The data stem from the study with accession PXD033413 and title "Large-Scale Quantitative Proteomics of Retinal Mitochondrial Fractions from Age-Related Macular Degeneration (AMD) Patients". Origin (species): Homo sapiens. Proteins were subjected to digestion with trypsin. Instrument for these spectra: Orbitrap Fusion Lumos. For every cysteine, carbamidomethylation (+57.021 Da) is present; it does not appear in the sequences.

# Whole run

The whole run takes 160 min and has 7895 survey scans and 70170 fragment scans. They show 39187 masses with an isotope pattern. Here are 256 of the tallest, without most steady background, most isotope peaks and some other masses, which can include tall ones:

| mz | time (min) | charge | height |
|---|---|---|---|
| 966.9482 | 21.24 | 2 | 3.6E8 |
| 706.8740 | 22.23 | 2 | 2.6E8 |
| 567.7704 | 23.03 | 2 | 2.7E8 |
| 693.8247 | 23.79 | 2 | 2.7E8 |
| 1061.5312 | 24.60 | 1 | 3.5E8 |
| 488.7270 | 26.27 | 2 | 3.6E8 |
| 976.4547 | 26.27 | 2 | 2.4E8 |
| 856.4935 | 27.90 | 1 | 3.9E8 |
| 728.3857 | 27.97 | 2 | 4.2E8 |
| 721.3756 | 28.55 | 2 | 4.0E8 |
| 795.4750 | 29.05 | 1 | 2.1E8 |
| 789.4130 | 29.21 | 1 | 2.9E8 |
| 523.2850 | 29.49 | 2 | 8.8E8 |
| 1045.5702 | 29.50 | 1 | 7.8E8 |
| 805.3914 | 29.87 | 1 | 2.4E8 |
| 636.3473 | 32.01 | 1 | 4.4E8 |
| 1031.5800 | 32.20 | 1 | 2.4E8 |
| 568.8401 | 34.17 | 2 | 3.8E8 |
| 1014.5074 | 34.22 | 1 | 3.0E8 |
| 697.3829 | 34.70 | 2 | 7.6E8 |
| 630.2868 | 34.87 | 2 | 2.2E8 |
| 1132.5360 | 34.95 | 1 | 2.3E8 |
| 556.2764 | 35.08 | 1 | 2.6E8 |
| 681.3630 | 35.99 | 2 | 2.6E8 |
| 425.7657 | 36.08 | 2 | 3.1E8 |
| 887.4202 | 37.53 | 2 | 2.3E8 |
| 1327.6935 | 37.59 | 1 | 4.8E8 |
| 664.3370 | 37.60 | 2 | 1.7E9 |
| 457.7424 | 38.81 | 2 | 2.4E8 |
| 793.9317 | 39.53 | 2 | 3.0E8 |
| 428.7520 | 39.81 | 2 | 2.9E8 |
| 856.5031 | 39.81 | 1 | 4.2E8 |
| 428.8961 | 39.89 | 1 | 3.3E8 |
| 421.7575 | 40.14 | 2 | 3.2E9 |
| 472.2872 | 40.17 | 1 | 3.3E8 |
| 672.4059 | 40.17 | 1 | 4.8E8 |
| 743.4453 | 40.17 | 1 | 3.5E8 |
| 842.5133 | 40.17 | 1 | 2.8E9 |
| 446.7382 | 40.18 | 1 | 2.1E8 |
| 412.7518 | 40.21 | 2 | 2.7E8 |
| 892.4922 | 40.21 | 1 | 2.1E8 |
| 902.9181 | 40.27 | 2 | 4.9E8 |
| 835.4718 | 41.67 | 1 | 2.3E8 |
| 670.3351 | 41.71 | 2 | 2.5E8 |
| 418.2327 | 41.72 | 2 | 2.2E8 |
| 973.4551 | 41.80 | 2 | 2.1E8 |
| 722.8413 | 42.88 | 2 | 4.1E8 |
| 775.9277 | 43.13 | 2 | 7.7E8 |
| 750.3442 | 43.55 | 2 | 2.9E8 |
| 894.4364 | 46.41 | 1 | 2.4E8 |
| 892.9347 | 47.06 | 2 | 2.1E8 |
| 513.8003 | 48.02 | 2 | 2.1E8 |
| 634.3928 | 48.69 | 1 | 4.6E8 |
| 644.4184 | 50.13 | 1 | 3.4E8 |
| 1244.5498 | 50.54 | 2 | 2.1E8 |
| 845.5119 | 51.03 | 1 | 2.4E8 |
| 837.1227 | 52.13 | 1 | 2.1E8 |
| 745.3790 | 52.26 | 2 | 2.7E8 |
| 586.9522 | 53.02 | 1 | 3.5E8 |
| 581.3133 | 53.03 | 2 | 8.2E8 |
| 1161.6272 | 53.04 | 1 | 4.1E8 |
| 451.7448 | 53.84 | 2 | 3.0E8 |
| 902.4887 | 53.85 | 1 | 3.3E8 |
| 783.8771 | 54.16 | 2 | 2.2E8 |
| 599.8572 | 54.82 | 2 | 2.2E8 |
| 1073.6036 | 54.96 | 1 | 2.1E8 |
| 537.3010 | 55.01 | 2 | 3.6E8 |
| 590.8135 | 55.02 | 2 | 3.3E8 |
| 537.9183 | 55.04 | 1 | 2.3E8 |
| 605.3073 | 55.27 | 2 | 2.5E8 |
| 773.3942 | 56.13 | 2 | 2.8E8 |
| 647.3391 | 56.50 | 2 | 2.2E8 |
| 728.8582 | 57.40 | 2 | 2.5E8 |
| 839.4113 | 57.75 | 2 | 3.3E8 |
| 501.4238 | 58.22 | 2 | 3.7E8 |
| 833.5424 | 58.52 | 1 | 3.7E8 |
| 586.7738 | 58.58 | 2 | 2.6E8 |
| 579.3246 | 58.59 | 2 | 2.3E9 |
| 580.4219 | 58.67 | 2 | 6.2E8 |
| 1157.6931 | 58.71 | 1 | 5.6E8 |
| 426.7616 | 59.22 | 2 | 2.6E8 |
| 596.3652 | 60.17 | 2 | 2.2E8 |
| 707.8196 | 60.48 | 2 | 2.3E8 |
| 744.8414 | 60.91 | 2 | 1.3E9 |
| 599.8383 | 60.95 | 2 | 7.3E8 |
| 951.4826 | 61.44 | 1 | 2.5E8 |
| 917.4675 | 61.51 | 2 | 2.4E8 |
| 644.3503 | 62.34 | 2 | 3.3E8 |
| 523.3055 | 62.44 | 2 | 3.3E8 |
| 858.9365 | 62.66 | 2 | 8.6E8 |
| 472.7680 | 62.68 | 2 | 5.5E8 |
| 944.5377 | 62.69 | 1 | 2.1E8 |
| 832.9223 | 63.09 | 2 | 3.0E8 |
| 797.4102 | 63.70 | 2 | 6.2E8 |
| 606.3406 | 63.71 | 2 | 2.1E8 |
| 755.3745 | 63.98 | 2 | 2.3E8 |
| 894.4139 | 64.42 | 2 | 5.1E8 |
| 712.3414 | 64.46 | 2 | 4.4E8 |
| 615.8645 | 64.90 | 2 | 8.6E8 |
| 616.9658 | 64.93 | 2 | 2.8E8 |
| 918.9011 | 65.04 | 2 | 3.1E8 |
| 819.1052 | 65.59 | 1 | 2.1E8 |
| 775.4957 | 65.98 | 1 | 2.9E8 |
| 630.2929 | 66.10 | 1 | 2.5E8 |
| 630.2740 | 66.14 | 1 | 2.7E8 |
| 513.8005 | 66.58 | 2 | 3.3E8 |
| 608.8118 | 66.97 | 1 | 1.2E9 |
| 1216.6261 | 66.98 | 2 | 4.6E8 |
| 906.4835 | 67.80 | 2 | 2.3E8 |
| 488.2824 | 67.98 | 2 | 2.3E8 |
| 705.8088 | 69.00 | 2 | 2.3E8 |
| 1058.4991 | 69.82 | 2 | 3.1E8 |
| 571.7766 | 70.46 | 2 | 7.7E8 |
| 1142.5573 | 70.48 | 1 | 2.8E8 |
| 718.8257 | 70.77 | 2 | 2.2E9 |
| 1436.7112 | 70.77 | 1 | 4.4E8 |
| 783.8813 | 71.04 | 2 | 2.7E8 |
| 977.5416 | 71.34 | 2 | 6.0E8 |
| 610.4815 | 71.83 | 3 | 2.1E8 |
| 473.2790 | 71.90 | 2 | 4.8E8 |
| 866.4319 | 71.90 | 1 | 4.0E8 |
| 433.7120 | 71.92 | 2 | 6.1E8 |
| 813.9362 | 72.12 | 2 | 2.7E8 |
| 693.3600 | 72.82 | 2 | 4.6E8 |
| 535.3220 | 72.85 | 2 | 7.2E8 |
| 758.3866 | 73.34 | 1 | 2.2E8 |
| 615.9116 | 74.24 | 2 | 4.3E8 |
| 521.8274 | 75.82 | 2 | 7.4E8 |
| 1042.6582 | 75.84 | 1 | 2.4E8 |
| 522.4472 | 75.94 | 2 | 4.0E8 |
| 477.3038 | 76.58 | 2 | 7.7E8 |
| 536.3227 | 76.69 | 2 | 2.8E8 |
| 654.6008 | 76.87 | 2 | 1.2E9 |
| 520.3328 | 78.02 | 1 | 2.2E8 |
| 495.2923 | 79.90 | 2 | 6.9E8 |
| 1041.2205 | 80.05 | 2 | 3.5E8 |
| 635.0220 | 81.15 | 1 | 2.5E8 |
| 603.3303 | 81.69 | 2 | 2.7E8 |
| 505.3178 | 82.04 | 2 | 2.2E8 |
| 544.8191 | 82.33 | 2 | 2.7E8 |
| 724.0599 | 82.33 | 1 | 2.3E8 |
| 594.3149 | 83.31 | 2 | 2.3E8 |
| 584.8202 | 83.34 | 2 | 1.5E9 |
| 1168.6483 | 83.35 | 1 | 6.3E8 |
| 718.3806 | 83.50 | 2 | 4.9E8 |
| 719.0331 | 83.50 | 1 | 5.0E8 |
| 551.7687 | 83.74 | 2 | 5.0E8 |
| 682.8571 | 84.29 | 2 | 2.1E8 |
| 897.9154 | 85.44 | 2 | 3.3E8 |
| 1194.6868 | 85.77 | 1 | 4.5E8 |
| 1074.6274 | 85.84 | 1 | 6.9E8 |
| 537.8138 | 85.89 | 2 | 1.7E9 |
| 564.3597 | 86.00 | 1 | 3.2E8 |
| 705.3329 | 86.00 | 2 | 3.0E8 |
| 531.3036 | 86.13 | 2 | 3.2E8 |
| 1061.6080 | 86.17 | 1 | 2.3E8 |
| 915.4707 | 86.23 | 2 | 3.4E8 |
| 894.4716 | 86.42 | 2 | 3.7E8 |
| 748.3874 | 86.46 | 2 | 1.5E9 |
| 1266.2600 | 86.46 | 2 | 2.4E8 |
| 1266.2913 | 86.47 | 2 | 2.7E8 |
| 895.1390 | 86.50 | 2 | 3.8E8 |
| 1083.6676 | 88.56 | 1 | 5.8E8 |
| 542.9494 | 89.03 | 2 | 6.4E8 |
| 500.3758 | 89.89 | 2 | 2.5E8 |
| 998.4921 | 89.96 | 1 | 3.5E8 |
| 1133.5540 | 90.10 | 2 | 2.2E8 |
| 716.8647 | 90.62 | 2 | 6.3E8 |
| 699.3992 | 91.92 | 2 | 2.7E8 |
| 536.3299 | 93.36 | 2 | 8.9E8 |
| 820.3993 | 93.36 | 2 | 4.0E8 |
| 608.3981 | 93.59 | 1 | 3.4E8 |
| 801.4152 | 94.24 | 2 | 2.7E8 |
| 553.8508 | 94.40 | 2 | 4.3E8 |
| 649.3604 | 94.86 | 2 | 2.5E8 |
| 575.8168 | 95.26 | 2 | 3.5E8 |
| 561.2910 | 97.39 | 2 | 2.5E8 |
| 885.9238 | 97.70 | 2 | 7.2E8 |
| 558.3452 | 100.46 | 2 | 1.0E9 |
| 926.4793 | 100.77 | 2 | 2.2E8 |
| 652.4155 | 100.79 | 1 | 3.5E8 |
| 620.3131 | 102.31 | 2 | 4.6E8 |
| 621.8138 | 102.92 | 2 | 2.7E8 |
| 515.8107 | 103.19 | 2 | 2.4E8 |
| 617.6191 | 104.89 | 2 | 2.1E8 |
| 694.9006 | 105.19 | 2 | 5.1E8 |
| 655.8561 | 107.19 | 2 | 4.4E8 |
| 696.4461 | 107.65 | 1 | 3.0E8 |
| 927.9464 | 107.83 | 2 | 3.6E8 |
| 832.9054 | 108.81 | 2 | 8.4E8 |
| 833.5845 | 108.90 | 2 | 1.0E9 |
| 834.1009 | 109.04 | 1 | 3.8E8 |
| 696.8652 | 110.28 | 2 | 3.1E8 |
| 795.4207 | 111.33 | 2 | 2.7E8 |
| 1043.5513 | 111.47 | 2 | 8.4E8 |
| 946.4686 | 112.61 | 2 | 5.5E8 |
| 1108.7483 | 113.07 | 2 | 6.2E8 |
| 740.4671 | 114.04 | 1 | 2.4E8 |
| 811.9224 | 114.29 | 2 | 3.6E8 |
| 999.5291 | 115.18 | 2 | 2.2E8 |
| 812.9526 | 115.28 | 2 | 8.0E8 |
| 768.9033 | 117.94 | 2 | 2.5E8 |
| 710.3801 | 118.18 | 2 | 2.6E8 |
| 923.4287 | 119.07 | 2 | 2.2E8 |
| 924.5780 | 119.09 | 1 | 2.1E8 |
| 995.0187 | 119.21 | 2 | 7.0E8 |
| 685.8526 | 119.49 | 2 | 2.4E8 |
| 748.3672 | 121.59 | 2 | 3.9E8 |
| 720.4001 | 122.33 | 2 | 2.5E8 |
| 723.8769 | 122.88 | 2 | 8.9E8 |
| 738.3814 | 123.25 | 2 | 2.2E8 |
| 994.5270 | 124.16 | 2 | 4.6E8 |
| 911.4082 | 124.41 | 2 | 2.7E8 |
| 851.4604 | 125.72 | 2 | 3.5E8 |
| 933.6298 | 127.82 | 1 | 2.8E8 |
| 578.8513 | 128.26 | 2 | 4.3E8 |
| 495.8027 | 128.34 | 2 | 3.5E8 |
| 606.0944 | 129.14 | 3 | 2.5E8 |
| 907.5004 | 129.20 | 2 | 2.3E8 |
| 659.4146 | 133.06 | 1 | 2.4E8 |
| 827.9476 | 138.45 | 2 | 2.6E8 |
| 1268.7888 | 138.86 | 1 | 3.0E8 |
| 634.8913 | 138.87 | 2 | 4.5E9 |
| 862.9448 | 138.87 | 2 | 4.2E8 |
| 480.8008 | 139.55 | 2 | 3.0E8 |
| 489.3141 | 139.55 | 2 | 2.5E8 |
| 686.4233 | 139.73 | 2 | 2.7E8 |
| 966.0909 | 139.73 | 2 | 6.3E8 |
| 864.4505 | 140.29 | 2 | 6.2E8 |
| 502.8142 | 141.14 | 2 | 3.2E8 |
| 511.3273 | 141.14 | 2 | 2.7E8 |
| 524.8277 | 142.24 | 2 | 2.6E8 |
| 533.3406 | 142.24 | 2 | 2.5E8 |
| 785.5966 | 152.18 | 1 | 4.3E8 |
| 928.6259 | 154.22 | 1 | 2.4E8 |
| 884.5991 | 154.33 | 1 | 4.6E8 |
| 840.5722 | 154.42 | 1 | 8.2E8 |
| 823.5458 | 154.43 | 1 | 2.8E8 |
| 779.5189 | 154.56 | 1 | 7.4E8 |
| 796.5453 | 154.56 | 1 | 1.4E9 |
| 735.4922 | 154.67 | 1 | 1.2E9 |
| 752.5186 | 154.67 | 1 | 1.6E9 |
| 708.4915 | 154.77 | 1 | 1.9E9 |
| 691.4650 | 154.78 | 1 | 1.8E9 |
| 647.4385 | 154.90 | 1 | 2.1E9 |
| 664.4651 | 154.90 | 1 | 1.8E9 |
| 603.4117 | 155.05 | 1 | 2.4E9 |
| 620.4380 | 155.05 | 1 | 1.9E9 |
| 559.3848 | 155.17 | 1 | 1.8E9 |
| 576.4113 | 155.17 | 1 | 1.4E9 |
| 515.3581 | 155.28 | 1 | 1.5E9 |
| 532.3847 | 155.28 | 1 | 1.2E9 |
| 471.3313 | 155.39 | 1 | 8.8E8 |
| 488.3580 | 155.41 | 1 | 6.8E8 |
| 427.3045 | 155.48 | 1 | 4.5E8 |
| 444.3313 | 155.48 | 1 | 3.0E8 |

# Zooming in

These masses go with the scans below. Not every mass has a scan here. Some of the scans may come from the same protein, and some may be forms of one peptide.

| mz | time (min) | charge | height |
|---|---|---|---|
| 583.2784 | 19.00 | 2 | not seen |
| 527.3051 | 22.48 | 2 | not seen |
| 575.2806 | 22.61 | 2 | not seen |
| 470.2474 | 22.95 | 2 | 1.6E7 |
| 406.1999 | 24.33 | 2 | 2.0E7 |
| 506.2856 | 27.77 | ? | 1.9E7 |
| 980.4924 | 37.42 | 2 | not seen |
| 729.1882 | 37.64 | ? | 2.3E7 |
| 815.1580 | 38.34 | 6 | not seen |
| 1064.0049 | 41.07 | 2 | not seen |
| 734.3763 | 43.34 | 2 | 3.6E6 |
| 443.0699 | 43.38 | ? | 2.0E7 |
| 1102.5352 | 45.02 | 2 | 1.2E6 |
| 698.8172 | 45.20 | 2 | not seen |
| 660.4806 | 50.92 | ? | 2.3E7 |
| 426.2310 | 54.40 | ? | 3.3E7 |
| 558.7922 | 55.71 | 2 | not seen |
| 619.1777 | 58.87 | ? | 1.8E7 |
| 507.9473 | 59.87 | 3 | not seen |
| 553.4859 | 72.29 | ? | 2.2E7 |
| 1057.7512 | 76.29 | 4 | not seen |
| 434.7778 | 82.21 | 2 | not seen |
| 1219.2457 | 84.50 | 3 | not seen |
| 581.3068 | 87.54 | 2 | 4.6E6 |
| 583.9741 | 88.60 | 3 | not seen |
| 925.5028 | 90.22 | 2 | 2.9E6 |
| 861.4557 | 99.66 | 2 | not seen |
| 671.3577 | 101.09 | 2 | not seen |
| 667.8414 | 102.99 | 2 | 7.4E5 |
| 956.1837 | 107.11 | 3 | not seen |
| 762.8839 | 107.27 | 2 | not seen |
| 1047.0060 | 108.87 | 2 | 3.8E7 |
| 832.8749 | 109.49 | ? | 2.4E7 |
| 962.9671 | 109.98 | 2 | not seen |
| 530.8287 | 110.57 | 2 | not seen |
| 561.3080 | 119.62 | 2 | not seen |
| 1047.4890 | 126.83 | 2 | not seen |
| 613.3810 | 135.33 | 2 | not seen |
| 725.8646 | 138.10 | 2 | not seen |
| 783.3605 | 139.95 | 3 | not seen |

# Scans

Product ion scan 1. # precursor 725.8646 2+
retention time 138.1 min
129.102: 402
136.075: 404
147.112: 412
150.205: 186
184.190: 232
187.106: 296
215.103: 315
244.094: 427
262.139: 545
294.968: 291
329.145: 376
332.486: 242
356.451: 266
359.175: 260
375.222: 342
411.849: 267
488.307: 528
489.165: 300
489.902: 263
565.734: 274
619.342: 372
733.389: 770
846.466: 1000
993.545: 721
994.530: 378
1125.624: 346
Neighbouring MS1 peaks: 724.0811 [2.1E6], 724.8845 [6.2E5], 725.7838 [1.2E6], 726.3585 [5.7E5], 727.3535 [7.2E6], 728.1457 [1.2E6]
Potential peptides:
#1 VDNEFLNMLLDK	almost certain, 99%
Ion assignments: y1-H2O = 129.102 | y1 = 147.112 | a2 = 187.106 | b2 = 215.103 | int. NE = 244.094 | y2 = 262.139 | b3 = 329.145 | int. LNM = 359.175 | y3 = 375.222 | y4 = 488.307 | y5 = 619.342 | y6 = 733.389 | y7 = 846.466 | y8 = 993.545

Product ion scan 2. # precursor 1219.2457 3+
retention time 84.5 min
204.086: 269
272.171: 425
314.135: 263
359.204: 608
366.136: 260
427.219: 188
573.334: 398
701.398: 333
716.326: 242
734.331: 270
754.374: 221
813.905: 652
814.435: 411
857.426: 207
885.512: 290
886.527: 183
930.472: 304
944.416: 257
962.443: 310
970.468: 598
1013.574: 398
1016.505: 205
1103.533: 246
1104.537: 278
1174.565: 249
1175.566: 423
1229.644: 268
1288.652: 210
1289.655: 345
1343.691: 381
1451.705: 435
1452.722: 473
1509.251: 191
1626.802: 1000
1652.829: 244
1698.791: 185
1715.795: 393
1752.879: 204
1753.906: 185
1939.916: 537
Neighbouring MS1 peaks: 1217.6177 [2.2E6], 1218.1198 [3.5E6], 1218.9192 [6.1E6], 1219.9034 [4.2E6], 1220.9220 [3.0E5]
Potential peptides: unknown

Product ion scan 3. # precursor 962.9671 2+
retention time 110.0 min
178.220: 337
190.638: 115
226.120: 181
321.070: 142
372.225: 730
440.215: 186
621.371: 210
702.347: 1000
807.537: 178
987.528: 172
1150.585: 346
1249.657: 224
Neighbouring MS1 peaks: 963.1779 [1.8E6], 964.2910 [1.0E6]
Potential peptides:
#1 ELCCLVYTSWQIPQK	highly likely, 90%
Ion assignments: y3 = 372.225 | y8 = 987.528 | y9 = 1150.585 | y10 = 1249.657

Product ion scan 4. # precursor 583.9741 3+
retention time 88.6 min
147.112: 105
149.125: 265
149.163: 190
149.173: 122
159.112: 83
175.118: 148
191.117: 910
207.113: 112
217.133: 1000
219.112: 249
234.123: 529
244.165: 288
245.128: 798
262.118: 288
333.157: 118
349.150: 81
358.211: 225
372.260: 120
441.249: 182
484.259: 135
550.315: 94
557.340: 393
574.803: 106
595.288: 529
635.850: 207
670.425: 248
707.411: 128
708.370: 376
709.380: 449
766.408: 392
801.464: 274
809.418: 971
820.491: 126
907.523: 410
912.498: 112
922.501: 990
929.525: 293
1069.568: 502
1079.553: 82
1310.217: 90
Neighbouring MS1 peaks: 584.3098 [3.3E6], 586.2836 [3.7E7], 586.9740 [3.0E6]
Potential peptides:
#1 AFNFGNGLQMLGQKPK	almost certain, 99%
Ion assignments: y1 = 147.112 | a2 = 191.117 | b2 = 219.112 | y2 = 244.165 | b3 = 333.157 | y3 = 372.260 | y10++ = 550.315 | y5 = 557.340 | y12++ = 635.850 | y6 = 670.425 | y13++ = 709.380 | y14++ = 766.408 | y7 = 801.464 | y8-NH3 = 912.498 | y8 = 929.525
Further peaks fit a co-eluting peptide: NFSIAYNIVK/2 at m/z 584.82, with b2 = 262.118 | b3 = 349.150 | y6 = 707.411 | y7 = 820.491 | y8 = 907.523

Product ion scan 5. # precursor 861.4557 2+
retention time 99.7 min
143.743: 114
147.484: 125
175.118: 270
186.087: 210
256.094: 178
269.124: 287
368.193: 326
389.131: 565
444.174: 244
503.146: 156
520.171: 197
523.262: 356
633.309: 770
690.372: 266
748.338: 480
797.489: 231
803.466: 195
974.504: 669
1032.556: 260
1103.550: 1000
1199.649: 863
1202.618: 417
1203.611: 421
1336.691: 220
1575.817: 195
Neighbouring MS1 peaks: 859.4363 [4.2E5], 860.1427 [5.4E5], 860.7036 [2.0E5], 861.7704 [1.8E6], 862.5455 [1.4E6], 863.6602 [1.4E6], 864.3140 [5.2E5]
Potential peptides:
#1 NATVHPGLELPLMMAK	highly likely, 90%
Ion assignments: b2 = 186.087 | b3-H2O = 269.124 | b4-H2O = 368.193 | b5 = 523.262 | y6 = 690.372 | y7 = 803.466 | b10 = 1032.556 | y11 = 1199.649 | y12 = 1336.691 | b15 = 1575.817
Further peaks fit a co-eluting peptide: DSADMVELLDGYTHR/2 at m/z 861.39, with y1 = 175.118 | b4 = 389.131 | b5 = 520.171 | y5 = 633.309 | y6 = 748.338 | y8 = 974.504 | y9 = 1103.550 | y10 = 1202.618

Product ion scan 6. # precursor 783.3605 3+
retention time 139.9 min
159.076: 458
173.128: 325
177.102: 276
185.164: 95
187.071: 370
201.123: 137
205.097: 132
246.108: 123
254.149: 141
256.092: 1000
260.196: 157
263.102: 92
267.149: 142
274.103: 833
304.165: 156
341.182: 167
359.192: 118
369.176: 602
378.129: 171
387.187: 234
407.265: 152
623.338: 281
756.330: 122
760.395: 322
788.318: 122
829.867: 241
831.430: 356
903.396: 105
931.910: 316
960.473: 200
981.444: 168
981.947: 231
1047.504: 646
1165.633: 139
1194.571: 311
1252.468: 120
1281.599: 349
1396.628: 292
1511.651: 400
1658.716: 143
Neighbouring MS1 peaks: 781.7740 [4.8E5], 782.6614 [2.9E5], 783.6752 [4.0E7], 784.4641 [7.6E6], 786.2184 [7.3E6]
Potential peptides:
#1 DASIVGFFDDSFSEAHSEFLK	almost certain, 99%
Ion assignments: a2 = 159.076 | int. SI-CO = 173.128 | int. GF-CO = 177.102 | b2 = 187.071 | int. SI = 201.123 | int. GF = 205.097 | a3 = 246.108 | b3-H2O = 256.092 | y2 = 260.196 | int. FD = 263.102 | b3 = 274.103 | int. VGF = 304.165 | a4 = 359.192 | b4-H2O = 369.176 | int. FDD = 378.129 | b4 = 387.187 | y3 = 407.265 | y5 = 623.338 | y13++ = 756.330 | y6 = 760.395 | y14++ = 829.867 | y7 = 831.430 | y15++ = 903.396 | y16++ = 931.910 | y8 = 960.473 | y17++ = 981.444 | y17++ isotope = 981.947 | y9 = 1047.504 | y10 = 1194.571 | y11 = 1281.599 | y12 = 1396.628 | y13 = 1511.651 | y14 = 1658.716

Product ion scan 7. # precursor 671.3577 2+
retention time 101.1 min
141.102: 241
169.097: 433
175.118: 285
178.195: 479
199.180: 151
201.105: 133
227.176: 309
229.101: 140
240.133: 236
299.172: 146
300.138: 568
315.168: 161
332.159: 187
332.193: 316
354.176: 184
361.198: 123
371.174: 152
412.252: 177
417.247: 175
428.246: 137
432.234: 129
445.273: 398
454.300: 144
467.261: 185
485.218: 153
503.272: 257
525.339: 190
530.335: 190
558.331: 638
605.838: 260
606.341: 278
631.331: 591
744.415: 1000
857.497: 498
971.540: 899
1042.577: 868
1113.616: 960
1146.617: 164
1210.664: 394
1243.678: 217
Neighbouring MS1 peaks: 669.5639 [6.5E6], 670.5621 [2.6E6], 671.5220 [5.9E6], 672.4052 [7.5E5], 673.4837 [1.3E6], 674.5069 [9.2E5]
Potential peptides:
#1 MPAANLIQAAWR	almost certain, 99%
Ion assignments: int. PA-CO = 141.102 | int. PA = 169.097 | y1 = 175.118 | int. LI-CO = 199.180 | a2 = 201.105 | int. LI = 227.176 | b2 = 229.101 | int. PAA = 240.133 | int. ANL = 299.172 | b3 = 300.138 | int. PAAN = 354.176 | y2 = 361.198 | b4 = 371.174 | int. ANLI = 412.252 | y3 = 432.234 | int. PAANL = 467.261 | b5 = 485.218 | y4 = 503.272 | y11++ = 605.838 | y11++ isotope = 606.341 | y5 = 631.331 | y6 = 744.415 | y7 = 857.497 | y8 = 971.540 | y9 = 1042.577 | y10 = 1113.616 | y11 = 1210.664

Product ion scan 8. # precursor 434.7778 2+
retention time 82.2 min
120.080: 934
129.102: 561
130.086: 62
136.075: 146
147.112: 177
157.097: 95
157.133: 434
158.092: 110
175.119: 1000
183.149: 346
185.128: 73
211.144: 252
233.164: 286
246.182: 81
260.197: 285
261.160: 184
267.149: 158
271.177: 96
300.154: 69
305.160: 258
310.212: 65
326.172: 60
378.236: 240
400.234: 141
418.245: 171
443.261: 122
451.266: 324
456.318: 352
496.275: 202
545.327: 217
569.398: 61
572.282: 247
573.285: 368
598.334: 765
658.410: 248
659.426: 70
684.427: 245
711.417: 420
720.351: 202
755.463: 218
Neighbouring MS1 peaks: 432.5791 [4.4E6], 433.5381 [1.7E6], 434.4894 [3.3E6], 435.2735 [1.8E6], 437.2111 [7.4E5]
Potential peptides:
#1 IPLGLDLK	highly likely, 85%
Ion assignments: y1-H2O = 129.102 | y1-NH3 = 130.086 | y1 = 147.112 | a2 = 183.149 | b2 = 211.144 | y2 = 260.197 | y7++ = 378.236 | y5 = 545.327 | y6 = 658.410 | y7 = 755.463

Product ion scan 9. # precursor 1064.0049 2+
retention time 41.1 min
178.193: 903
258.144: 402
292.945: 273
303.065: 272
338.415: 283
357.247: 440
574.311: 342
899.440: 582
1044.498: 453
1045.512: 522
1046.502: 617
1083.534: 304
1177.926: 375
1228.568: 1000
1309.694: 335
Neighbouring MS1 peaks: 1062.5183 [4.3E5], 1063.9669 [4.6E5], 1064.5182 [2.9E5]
Potential peptides:
#1 KELGGLEGDPSPEEDEGIQK	about even, 60%
Ion assignments: b2 = 258.144 | y5 = 574.311 | b9 = 899.440 | y9 = 1044.498 | b11 = 1083.534 | y11 = 1228.568

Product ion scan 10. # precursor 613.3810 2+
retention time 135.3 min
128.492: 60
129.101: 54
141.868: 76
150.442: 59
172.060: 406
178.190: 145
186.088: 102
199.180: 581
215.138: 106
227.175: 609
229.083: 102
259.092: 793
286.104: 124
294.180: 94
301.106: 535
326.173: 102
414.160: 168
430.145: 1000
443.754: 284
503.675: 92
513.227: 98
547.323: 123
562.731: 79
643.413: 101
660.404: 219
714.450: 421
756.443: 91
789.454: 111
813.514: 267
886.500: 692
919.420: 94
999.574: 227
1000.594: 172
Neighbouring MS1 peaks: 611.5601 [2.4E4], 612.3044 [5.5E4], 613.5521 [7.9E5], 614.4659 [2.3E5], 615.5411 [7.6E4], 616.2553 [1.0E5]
Potential peptides:
#1 LILPELGPVFK	almost certain, 99%
Ion assignments: y1-H2O = 129.101 | a2 = 199.180 | b2 = 227.175 | y2 = 294.180 | y8++ = 443.754 | y5 = 547.323 | y6 = 660.404 | y7 = 789.454 | y8 = 886.500

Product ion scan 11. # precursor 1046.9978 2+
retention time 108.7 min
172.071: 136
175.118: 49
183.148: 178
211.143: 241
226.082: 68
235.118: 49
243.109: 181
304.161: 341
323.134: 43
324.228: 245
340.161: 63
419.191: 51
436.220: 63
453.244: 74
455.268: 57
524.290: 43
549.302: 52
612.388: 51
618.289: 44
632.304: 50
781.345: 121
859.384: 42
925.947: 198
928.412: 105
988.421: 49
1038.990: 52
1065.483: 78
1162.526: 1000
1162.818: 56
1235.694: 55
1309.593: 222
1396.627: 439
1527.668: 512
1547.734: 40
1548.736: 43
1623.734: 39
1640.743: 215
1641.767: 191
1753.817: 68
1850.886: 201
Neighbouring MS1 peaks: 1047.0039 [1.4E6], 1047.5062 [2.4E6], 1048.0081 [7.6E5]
Potential peptides:
#1 NGAPIIMSFPHFYQADER	almost certain, 99%
Ion assignments: b2 = 172.071 | y1 = 175.118 | int. PI-CO = 183.148 | int. PI = 211.143 | b3-NH3 = 226.082 | int. PH = 235.118 | b3 = 243.109 | y2 = 304.161 | b4-NH3 = 323.134 | int. PII = 324.228 | b4 = 340.161 | y3 = 419.191 | b5-NH3 = 436.220 | b5 = 453.244 | int. PIIM = 455.268 | b6-NH3 = 549.302 | y5 = 618.289 | y6 = 781.345 | y15++ = 925.947 | y7 = 928.412 | y8 = 1065.483 | y9 = 1162.526 | y10 = 1309.593 | y11 = 1396.627 | y12 = 1527.668 | y13-NH3 = 1623.734 | y13 = 1640.743 | y14 = 1753.817 | y15 = 1850.886

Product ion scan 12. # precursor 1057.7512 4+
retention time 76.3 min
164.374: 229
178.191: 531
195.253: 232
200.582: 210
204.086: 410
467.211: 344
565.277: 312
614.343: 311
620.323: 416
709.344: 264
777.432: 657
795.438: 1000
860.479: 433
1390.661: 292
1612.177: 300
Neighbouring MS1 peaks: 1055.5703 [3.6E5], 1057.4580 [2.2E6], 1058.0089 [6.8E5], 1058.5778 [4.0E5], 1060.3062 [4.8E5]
Potential peptides: no peptide assigned

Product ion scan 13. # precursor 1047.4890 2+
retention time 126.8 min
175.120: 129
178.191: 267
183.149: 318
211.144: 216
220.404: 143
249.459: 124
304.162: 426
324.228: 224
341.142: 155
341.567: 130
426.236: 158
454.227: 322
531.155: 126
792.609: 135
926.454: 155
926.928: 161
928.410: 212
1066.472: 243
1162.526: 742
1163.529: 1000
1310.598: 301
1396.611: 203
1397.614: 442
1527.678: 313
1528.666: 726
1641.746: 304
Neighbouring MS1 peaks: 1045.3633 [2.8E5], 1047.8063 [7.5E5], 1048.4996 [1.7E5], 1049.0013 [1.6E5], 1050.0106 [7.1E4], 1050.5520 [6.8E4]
Against scan 11, the neutral mass is about 0.98 Da heavier. Shared peaks include scan 11's y1 and y2. Shifted by that mass: scan 11's y8 to 1066.472, y9 to 1163.529, y10 to 1310.598, y11 to 1397.614, y12 to 1528.666.
Potential peptides:
#1 NGAPIIMSFPHFYQ[Deamidated]ADER	more likely than not, 80%
Ion assignments: y1 = 175.120 | int. PI-CO = 183.149 | int. PI = 211.144 | y2 = 304.162 | int. PII = 324.228 | y15++ = 926.454 | y8 = 1066.472 | y9 = 1163.529 | y10 = 1310.598 | y11 = 1397.614 | y12 = 1528.666 | y13 = 1641.746

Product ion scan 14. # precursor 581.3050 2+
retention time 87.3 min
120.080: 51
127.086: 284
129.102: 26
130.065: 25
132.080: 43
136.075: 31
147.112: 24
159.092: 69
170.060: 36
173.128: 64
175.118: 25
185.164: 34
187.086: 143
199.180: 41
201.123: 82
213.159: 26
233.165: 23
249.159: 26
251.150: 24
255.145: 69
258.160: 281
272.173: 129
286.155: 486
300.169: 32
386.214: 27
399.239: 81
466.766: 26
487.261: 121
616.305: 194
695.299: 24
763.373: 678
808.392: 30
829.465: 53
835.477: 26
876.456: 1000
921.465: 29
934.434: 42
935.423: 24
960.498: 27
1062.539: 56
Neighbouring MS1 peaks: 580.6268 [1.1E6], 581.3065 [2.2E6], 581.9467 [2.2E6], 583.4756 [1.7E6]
Potential peptides:
#1 VWLFETNPR	almost certain, 99%
Ion assignments: F immonium = 120.080 | W immonium = 159.092 | y1 = 175.118 | y2-NH3 = 255.145 | a2 = 258.160 | y2 = 272.173 | b2 = 286.155 | int. WL = 300.169 | y3 = 386.214 | b3 = 399.239 | y4 = 487.261 | y5 = 616.305 | y6 = 763.373 | y7 = 876.456 | y8 = 1062.539

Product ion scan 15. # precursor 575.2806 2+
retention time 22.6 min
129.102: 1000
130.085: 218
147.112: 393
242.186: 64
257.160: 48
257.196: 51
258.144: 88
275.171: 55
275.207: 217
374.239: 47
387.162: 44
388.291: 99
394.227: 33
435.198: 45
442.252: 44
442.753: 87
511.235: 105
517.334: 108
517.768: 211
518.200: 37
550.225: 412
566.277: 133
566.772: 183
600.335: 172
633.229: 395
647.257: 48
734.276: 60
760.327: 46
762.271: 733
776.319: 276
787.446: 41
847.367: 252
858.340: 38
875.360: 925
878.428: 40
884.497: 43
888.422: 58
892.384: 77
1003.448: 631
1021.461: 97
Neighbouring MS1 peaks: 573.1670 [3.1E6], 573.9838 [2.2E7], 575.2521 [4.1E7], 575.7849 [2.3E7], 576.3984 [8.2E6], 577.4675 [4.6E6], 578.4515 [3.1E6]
Potential peptides:
#1 DRDMDELKK	almost certain, 99%
Ion assignments: y1-H2O = 129.102 | y1-NH3 = 130.085 | y1 = 147.112 | int. LK = 242.186 | y2-H2O = 257.196 | y2 = 275.207 | b3 = 387.162 | y3 = 388.291 | y4 = 517.334 | y8++ = 517.768 | b4 = 518.200 | precursor-H2O++ = 566.277 | precursor-NH3++ = 566.772 | b5 = 633.229 | a6 = 734.276 | b6 = 762.271 | b7 = 875.360 | y7 = 878.428 | b8 = 1003.448

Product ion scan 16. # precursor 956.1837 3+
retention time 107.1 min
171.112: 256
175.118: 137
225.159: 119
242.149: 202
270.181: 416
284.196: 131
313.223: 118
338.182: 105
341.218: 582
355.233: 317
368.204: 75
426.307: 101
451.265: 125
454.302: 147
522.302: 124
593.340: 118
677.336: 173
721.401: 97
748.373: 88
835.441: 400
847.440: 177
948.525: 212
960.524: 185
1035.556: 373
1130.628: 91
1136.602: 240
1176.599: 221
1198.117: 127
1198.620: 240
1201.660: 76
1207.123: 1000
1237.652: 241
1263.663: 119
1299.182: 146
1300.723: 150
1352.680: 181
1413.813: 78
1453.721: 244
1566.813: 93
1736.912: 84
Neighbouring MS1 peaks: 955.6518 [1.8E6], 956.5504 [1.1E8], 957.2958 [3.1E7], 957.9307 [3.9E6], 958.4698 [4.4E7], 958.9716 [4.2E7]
Potential peptides:
#1 VAVAIPNRPPDAVLTDTTSLNQAALYR	almost certain, 99%
Ion assignments: b2 = 171.112 | y1 = 175.118 | int. AVA = 242.149 | b3 = 270.181 | int. VAI = 284.196 | a4 = 313.223 | y2 = 338.182 | b4 = 341.218 | int. AVAI = 355.233 | int. PNR = 368.204 | a5 = 426.307 | y3 = 451.265 | b5 = 454.302 | y4 = 522.302 | y5 = 593.340 | int. PNRPPD = 677.336 | y6 = 721.401 | y7 = 835.441 | y8 = 948.525 | y9 = 1035.556 | b11 = 1130.628 | y10 = 1136.602 | y22-H2O++ = 1198.117 | y22-NH3++ = 1198.620 | b12 = 1201.660 | y22++ = 1207.123 | y11 = 1237.652 | y23++ = 1263.663 | y24++ = 1299.182 | b13 = 1300.723 | y12 = 1352.680 | b14 = 1413.813 | y13 = 1453.721 | y14 = 1566.813 | y16 = 1736.912

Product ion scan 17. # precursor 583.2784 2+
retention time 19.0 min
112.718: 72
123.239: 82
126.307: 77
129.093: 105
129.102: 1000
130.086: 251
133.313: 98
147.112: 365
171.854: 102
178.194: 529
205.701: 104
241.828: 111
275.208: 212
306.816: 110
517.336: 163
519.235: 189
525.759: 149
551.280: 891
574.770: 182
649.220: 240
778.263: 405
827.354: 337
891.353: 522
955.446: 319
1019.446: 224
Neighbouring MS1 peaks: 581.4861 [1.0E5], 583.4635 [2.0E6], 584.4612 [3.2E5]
Compared with scan 15, this peptide measures about 16.00 Da heavier. Shared peaks include that scan's y1, y2 and y4. Shifted by that mass, divided by the ion's charge: that scan's b5 to 649.220, b6 to 778.263, b7 to 891.353, b8 to 1019.446, y8++ to 525.759.
Potential peptides:
#1 DRDM[Oxidation]DELKK	almost certain, 99%
Ion assignments: y1-H2O = 129.102 | y1-NH3 = 130.086 | y1 = 147.112 | y2 = 275.208 | y4 = 517.336 | y8++ = 525.759 | precursor-CH4SO++ = 551.280 | precursor-NH3++ = 574.770 | b5 = 649.220 | b6 = 778.263 | b7-CH4SO = 827.354 | b7 = 891.353 | b8-CH4SO = 955.446 | b8 = 1019.446

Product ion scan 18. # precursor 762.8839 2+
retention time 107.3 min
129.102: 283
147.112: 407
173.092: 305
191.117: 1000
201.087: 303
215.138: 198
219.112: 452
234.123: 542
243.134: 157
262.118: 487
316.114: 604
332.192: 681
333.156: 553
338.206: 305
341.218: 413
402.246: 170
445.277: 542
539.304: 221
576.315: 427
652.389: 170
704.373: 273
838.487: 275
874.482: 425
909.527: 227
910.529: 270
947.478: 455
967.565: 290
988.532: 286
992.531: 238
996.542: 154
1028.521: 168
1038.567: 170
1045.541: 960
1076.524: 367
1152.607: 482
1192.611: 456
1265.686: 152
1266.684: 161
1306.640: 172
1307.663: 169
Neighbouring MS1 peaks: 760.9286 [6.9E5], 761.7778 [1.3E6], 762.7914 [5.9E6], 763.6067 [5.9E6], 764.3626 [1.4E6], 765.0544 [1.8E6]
Compared with scan 4, the neutral mass is about 225.15 Da lighter. The peaks in common include scan 4's b2, b3 and y1. Moved by the same mass: scan 4's y5 to 332.192 (y3 here), y6 to 445.277 (y4 here), y7 to 576.315 (y5 here), y8 to 704.373 (y6 here).
Potential peptides:
#1 AFNFGNGLQMLGQK	almost certain, 99%
Ion assignments: y1-H2O = 129.102 | y1 = 147.112 | a2 = 191.117 | b2 = 219.112 | int. FN-CO = 234.123 | int. FN = 262.118 | y3 = 332.192 | b3 = 333.156 | y4 = 445.277 | y5 = 576.315 | y6 = 704.373 | y8 = 874.482 | y9 = 988.532 | y10-NH3 = 1028.521 | y10 = 1045.541 | y11 = 1192.611 | y12 = 1306.640

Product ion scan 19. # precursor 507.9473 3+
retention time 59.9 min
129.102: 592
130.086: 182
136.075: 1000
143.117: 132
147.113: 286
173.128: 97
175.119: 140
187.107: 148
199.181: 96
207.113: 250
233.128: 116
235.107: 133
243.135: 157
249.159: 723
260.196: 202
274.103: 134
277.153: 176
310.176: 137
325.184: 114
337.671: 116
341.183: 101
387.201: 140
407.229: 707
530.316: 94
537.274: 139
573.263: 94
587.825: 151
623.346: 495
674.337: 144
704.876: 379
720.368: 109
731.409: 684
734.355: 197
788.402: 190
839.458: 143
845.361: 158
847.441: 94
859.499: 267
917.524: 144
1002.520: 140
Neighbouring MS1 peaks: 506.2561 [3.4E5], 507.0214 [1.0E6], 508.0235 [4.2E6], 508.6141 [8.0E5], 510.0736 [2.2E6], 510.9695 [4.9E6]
Potential peptides:
#1 IYADSLKPNIPYK	almost certain, 99%
Ion assignments: y1-H2O = 129.102 | y1-NH3 = 130.086 | Y immonium = 136.075 | y1 = 147.113 | int. YA-CO = 207.113 | int. YA = 235.107 | a2 = 249.159 | int. ADS = 274.103 | b2 = 277.153 | y2 = 310.176 | int. PNI = 325.184 | y3 = 407.229 | y9++ = 530.316 | y10++ = 587.825 | y11++ = 623.346 | y12++ = 704.876 | y6 = 731.409 | y7 = 859.499 | b9 = 1002.520

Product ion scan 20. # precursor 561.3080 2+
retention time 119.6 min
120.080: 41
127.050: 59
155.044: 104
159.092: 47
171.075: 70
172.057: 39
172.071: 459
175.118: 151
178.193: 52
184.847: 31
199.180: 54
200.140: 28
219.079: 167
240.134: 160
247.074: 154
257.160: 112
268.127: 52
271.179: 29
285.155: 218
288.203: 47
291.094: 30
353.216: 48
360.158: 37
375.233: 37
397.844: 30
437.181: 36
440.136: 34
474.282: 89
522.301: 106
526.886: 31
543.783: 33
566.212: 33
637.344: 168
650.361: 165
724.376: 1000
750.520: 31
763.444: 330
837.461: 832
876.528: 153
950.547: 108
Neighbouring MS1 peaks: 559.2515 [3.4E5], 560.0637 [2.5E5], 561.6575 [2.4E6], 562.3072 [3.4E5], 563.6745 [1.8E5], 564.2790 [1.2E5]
Potential peptides:
#1 GNILSYWIR	almost certain, 99%
Ion assignments: b2-NH3 = 155.044 | W immonium = 159.092 | b2 = 172.071 | y1 = 175.118 | a3 = 257.160 | b3-NH3 = 268.127 | y2-NH3 = 271.179 | b3 = 285.155 | y2 = 288.203 | int. SYW = 437.181 | y3 = 474.282 | y4 = 637.344 | y5 = 724.376 | y6 = 837.461 | y7 = 950.547
Further peaks fit a co-eluting peptide: DMILQFISR/2 at m/z 561.80, with b2 = 247.074 | b3 = 360.158 | y3 = 375.233 | y4 = 522.301 | y5 = 650.361 | y6 = 763.444 | y7 = 876.528

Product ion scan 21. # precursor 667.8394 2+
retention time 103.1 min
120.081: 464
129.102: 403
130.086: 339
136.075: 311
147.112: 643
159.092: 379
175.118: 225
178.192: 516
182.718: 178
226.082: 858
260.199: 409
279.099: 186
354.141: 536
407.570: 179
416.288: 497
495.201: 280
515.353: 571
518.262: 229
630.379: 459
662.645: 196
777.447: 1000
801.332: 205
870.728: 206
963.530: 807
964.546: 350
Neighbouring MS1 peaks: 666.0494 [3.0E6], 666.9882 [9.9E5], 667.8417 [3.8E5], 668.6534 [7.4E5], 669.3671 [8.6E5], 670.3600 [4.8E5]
Potential peptides:
#1 ENQWFDVGVIK	almost certain, 99%
Ion assignments: F immonium = 120.081 | y1-H2O = 129.102 | y1-NH3 = 130.086 | y1 = 147.112 | W immonium = 159.092 | b2-H2O = 226.082 | y2 = 260.199 | b3-H2O = 354.141 | y4 = 416.288 | y5 = 515.353 | y6 = 630.379 | y7 = 777.447 | y8 = 963.530

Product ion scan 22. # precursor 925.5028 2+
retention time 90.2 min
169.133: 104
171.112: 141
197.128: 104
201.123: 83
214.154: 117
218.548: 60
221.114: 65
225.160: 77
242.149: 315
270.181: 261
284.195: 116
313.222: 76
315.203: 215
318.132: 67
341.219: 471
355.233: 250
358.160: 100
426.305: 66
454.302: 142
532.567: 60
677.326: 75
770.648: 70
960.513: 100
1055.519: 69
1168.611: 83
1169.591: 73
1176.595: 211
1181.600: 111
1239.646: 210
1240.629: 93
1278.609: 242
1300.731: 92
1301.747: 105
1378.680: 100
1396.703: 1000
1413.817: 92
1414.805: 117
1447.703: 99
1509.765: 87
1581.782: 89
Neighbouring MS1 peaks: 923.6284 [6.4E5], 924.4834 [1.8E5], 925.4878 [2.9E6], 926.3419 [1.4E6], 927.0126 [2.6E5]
Compared with scan 16, this peptide measures about 1016.54 Da lighter. Shared peaks include that scan's b2, b3, b4, b5, b13 and b14. Moved by the same mass: scan 16's y11 to 221.114 (y2 here).
Potential peptides:
#1 VAVAIPNRPPDAVLTDTT	highly likely, 90%
Ion assignments: b2 = 171.112 | y2 = 221.114 | int. AVA = 242.149 | b3 = 270.181 | int. VAI = 284.195 | a4 = 313.222 | y3-H2O = 318.132 | b4 = 341.219 | int. AVAI = 355.233 | a5 = 426.305 | b5 = 454.302 | b13 = 1300.731 | y13-H2O = 1378.680 | y13 = 1396.703 | b14 = 1413.817

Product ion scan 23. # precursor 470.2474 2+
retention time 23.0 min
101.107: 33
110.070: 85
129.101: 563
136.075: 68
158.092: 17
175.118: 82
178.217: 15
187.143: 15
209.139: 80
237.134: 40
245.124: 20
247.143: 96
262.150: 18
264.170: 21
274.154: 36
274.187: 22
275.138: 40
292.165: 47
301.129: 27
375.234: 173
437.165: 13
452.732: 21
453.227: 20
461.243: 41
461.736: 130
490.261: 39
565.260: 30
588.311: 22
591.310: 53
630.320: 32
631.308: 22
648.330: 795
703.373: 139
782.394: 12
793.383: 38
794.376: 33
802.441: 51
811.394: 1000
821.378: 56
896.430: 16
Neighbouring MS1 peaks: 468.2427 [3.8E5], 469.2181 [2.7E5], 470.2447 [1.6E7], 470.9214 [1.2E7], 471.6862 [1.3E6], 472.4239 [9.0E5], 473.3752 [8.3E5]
Potential peptides:
#1 KYGTDLSR	almost certain, 99%
Ion assignments: a1 = 101.107 | Y immonium = 136.075 | y1-NH3 = 158.092 | y1 = 175.118 | y2-NH3 = 245.124 | y2 = 262.150 | a2 = 264.170 | b2-H2O = 274.154 | b2-NH3 = 275.138 | b2 = 292.165 | y3 = 375.234 | int. YGTD = 437.165 | precursor-H2O++ = 461.243 | precursor-NH3++ = 461.736 | y4 = 490.261 | b5 = 565.260 | y5 = 591.310 | y6-H2O = 630.320 | y6-NH3 = 631.308 | y6 = 648.330 | y7-H2O = 793.383 | y7 = 811.394

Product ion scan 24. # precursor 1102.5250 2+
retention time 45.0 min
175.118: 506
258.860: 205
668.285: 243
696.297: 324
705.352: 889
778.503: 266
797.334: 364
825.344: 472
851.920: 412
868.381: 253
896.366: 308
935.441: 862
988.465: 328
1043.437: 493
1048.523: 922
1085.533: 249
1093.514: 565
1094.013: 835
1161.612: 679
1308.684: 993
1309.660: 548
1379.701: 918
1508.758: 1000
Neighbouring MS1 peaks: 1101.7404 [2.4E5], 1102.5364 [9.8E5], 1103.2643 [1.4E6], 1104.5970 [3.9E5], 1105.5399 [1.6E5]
Potential peptides:
#1 VEGTDGHEAFLLTEGSEEKR	almost certain, 99%
Ion assignments: y1 = 175.118 | b7 = 696.297 | y6 = 705.352 | a8 = 797.334 | b8 = 825.344 | y15++ = 851.920 | a9 = 868.381 | b9 = 896.366 | y8 = 935.441 | y18++ = 988.465 | b10 = 1043.437 | y9 = 1048.523 | precursor-H2O++ = 1093.514 | precursor-NH3++ = 1094.013 | y10 = 1161.612 | y11 = 1308.684 | y12 = 1379.701 | y13 = 1508.758

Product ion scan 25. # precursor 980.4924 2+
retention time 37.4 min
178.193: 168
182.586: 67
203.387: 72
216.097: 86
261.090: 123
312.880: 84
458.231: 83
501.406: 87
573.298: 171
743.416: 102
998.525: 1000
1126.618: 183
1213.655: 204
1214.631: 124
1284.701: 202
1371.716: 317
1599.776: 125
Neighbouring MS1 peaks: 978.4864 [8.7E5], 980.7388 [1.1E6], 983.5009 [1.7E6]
Potential peptides:
#1 MESQLSASKPTGGLPETAR	highly likely, 90%
Ion assignments: int. SQ = 216.097 | b2 = 261.090 | y4-H2O = 458.231 | y5 = 573.298 | y10 = 998.525 | y11 = 1126.618 | y12 = 1213.655 | y13 = 1284.701 | y14 = 1371.716

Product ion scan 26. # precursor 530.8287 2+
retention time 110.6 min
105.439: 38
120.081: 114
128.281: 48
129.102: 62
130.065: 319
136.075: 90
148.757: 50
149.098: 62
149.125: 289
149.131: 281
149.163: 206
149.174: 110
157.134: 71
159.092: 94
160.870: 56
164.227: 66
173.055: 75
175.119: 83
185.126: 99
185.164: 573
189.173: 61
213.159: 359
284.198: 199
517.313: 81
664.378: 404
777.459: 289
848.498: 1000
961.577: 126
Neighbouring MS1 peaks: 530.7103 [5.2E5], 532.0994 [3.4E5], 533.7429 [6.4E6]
Potential peptides:
#1 VLALFQLTR	almost certain, 99%
Ion assignments: F immonium = 120.081 | int. LA-CO = 157.134 | y1 = 175.119 | int. LA = 185.126 | a2 = 185.164 | b2 = 213.159 | b3 = 284.198 | y4 = 517.313 | y5 = 664.378 | y6 = 777.459 | y7 = 848.498 | y8 = 961.577

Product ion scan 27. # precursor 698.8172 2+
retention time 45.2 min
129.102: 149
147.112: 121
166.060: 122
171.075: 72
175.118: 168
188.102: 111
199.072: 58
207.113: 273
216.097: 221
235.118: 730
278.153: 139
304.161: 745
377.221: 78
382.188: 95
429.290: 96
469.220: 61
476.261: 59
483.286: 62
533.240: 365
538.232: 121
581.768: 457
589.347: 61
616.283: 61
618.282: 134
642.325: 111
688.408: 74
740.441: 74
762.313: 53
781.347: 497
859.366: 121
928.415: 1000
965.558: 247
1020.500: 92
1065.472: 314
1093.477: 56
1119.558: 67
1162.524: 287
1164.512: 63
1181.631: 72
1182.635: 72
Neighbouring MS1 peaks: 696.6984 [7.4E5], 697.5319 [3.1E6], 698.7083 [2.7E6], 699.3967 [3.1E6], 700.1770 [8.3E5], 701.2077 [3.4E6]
Relative to scan 11, this peptide measures about 696.36 Da lighter. Recurring here: that scan's y1, y2, y5, y6, y7, y8 and y9.
Potential peptides:
#1 SFPHFYQADER	almost certain, 99%
Ion assignments: y1 = 175.118 | a2 = 207.113 | int. PH = 235.118 | y2 = 304.161 | int. FPH = 382.188 | b4 = 469.220 | y8++ = 533.240 | b9-H2O++ = 538.232 | y9++ = 581.768 | b5 = 616.283 | y5 = 618.282 | y6 = 781.347 | y7 = 928.415 | y8 = 1065.472 | b9 = 1093.477 | y9 = 1162.524

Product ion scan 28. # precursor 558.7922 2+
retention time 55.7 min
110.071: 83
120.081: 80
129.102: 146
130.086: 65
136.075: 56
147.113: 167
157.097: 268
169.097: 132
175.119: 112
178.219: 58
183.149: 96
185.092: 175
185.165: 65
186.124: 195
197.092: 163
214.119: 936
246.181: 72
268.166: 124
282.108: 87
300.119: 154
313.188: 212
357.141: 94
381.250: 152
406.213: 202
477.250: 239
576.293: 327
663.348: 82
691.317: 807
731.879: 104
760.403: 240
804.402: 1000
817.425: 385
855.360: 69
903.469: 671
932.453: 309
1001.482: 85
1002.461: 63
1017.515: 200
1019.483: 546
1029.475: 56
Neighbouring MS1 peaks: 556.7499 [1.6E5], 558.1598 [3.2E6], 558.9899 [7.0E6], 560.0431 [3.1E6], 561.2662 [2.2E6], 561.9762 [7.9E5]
Potential peptides:
#1 VNVIDNTWR	almost certain, 99%
Ion assignments: y1 = 175.119 | a2 = 186.124 | b2-NH3 = 197.092 | b2 = 214.119 | b3 = 313.188 | y4 = 576.293 | y5 = 691.317 | y6 = 804.402 | y7 = 903.469 | y8 = 1017.515

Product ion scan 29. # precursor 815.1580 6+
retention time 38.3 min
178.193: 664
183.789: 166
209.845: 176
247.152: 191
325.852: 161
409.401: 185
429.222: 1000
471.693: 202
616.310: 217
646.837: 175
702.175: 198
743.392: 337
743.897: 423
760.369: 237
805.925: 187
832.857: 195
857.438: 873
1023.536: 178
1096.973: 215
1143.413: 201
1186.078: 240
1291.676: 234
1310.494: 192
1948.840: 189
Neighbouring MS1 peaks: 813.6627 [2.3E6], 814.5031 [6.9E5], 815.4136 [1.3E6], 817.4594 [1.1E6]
Potential peptides: no reliable match

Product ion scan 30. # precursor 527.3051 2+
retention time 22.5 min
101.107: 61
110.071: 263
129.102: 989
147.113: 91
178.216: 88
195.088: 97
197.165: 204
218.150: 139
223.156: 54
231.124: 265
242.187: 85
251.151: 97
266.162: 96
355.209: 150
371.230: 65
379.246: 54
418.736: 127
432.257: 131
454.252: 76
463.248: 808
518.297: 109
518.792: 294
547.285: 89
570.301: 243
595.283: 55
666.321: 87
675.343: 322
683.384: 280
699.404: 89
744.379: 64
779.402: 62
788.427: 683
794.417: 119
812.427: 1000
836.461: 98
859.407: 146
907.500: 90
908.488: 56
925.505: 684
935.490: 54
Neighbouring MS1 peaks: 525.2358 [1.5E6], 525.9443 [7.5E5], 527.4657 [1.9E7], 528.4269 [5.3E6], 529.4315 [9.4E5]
Potential peptides:
#1 KIEISQHAK	almost certain, 99%
Ion assignments: a1 = 101.107 | H immonium = 110.071 | y1-H2O = 129.102 | y1 = 147.113 | y2 = 218.150 | b2 = 242.187 | y3 = 355.209 | b3 = 371.230 | b7++ = 418.736 | b8++ = 454.252 | precursor-H2O++ = 518.297 | precursor-NH3++ = 518.792 | y5 = 570.301 | y6 = 683.384 | b6 = 699.404 | y7-H2O = 794.417 | y7 = 812.427 | b7 = 836.461 | b8 = 907.500 | y8-NH3 = 908.488 | y8 = 925.505
Further peaks fit a co-eluting peptide: KHLQDLSGR/2 at m/z 527.29, with b2 = 266.162 | b3 = 379.246 | y4 = 432.257 | y5 = 547.285 | y6 = 675.343 | y7 = 788.427

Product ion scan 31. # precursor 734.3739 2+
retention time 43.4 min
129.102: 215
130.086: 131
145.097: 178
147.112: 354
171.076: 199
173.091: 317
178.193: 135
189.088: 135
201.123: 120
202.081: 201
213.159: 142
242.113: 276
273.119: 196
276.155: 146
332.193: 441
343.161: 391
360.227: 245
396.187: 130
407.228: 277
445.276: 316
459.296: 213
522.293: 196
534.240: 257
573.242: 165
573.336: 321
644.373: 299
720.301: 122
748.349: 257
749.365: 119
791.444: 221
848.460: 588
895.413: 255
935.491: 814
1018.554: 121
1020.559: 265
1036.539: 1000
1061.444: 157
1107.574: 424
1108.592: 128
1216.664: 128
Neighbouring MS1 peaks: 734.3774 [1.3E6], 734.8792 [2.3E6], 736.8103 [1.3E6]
Potential peptides:
#1 ATSTATSGFAGAIGQK	almost certain, 99%
Ion assignments: y1-H2O = 129.102 | y1-NH3 = 130.086 | a2 = 145.097 | y1 = 147.112 | int. TS-H2O = 171.076 | b2 = 173.091 | int. TS = 189.088 | b3-H2O = 242.113 | y3 = 332.193 | b4-H2O = 343.161 | y4 = 445.276 | y6 = 573.336 | y7 = 644.373 | y8 = 791.444 | y9 = 848.460 | b10 = 895.413 | y10 = 935.491 | y11 = 1036.539 | y12 = 1107.574
Further peaks fit a co-eluting peptide: SNAYHFPDEPYK/2 at m/z 734.33, with b2 = 202.081 | b3 = 273.119 | y3 = 407.228 | b5 = 573.242 | y6 = 748.349

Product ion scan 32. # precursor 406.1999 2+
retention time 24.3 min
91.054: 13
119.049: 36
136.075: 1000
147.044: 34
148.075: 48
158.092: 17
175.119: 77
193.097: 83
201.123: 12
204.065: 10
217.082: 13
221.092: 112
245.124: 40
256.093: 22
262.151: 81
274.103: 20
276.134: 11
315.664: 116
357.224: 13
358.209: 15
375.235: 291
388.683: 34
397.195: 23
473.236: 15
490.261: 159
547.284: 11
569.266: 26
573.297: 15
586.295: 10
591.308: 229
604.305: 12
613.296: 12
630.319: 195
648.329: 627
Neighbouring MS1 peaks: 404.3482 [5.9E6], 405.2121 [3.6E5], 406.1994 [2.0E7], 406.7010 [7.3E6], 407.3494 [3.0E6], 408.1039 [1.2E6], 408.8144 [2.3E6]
Relative to scan 23, the neutral mass is about 128.10 Da lighter. Shared peaks include that scan's y1, y2, y3, y4, y5 and y6.
Potential peptides:
#1 YGTDLSR	almost certain, 99%
Ion assignments: Y immonium = 136.075 | y1-NH3 = 158.092 | y1 = 175.119 | a2 = 193.097 | int. LS = 201.123 | int. TD = 217.082 | b2 = 221.092 | y2-NH3 = 245.124 | int. GTD-H2O = 256.093 | y2 = 262.151 | int. GTD = 274.103 | y6-H2O++ = 315.664 | y3-H2O = 357.224 | y3-NH3 = 358.209 | y3 = 375.235 | precursor-H2O++ = 397.195 | y4-NH3 = 473.236 | y4 = 490.261 | y5-H2O = 573.297 | y5 = 591.308 | y6-H2O = 630.319 | y6 = 648.329

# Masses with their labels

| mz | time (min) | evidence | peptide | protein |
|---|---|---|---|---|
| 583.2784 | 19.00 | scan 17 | DRDM[Oxidation]DELKK | ATP1A1 |
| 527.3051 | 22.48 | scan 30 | KIEISQHAK | RPL37A |
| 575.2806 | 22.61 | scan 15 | DRDMDELKK | ATP1A1 |
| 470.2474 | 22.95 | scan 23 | KYGTDLSR | ATP1A1 |
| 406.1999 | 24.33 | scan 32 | YGTDLSR | ATP1A1 |
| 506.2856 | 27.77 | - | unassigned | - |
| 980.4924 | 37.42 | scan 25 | MESQLSASKPTGGLPETAR | MACF1 |
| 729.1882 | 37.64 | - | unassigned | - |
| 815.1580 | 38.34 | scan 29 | unassigned | - |
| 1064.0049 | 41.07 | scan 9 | KELGGLEGDPSPEEDEGIQK (uncertain) | CNPY3, if the peptide is right |
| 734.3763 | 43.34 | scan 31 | ATSTATSGFAGAIGQK | HSD17B4 |
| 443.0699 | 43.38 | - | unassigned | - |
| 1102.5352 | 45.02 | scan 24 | VEGTDGHEAFLLTEGSEEKR | MFN2 |
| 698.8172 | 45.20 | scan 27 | SFPHFYQADER | SCARB2 |
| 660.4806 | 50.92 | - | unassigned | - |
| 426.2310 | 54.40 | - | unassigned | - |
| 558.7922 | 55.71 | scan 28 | VNVIDNTWR | MTX3 |
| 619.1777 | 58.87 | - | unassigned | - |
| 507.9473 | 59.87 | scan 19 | IYADSLKPNIPYK | AFDN |
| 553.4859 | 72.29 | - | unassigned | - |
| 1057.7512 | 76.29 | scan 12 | unassigned | - |
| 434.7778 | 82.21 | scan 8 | IPLGLDLK | SUGP2 |
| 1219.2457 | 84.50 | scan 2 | unassigned | - |
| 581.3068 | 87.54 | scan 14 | VWLFETNPR | LPCAT3 |
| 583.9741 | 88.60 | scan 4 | AFNFGNGLQMLGQKPK | ACSL3 |
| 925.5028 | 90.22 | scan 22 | VAVAIPNRPPDAVLTDTT | HSD17B4 |
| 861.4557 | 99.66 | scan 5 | NATVHPGLELPLMMAK | PRPSAP1 |
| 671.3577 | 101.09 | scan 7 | MPAANLIQAAWR | KCNQ4 |
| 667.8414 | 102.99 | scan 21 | ENQWFDVGVIK | HCFC1 |
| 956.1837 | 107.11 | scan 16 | VAVAIPNRPPDAVLTDTTSLNQAALYR | HSD17B4 |
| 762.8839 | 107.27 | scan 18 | AFNFGNGLQMLGQK | ACSL3 |
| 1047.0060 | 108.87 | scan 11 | NGAPIIMSFPHFYQADER | SCARB2 |
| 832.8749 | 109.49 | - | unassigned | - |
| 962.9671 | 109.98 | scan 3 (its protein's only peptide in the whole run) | ELCCLVYTSWQIPQK | CCL18 (rests on one peptide) |
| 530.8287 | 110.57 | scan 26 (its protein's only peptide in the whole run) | VLALFQLTR | HKDC1 (rests on one peptide) |
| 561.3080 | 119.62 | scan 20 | GNILSYWIR | TMEM126A |
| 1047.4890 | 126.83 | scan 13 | NGAPIIMSFPHFYQ[Deamidated]ADER (uncertain) | SCARB2, if the peptide is right |
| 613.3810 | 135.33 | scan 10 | LILPELGPVFK | SCYL2 |
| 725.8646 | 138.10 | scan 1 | VDNEFLNMLLDK | SUGP2 |
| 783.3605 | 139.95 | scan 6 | DASIVGFFDDSFSEAHSEFLK | PDIA3 |

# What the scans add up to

- Scans 1 and 8: 2 peptides of SURP and G-patch domain-containing protein 2 (SUGP2, Q8IX01). These scans cover residues 298-305 and 398-409 of its 1082 residues.
- Scans 4 and 18: 2 peptides of Fatty acid CoA ligase Acsl3 (ACSL3, O95573). These scans cover residues 144-159 of its 720 residues.
- Scans 11 and 27: 2 peptides of Lysosome membrane protein 2 (SCARB2, Q14108). These scans cover residues 331-348 of its 478 residues. Scan 13 may belong here too.
- Scans 15, 17, 23 and 32: 3 peptides of Sodium/potassium-transporting ATPase subunit alpha-1 (ATP1A1, P05023). These scans cover residues 29-37 and 54-61 of its 1023 residues.
- Scans 16, 22 and 31: 3 peptides of Peroxisomal multifunctional enzyme type 2 (HSD17B4, P51659). These scans cover residues 316-331 and 480-506 of its 736 residues.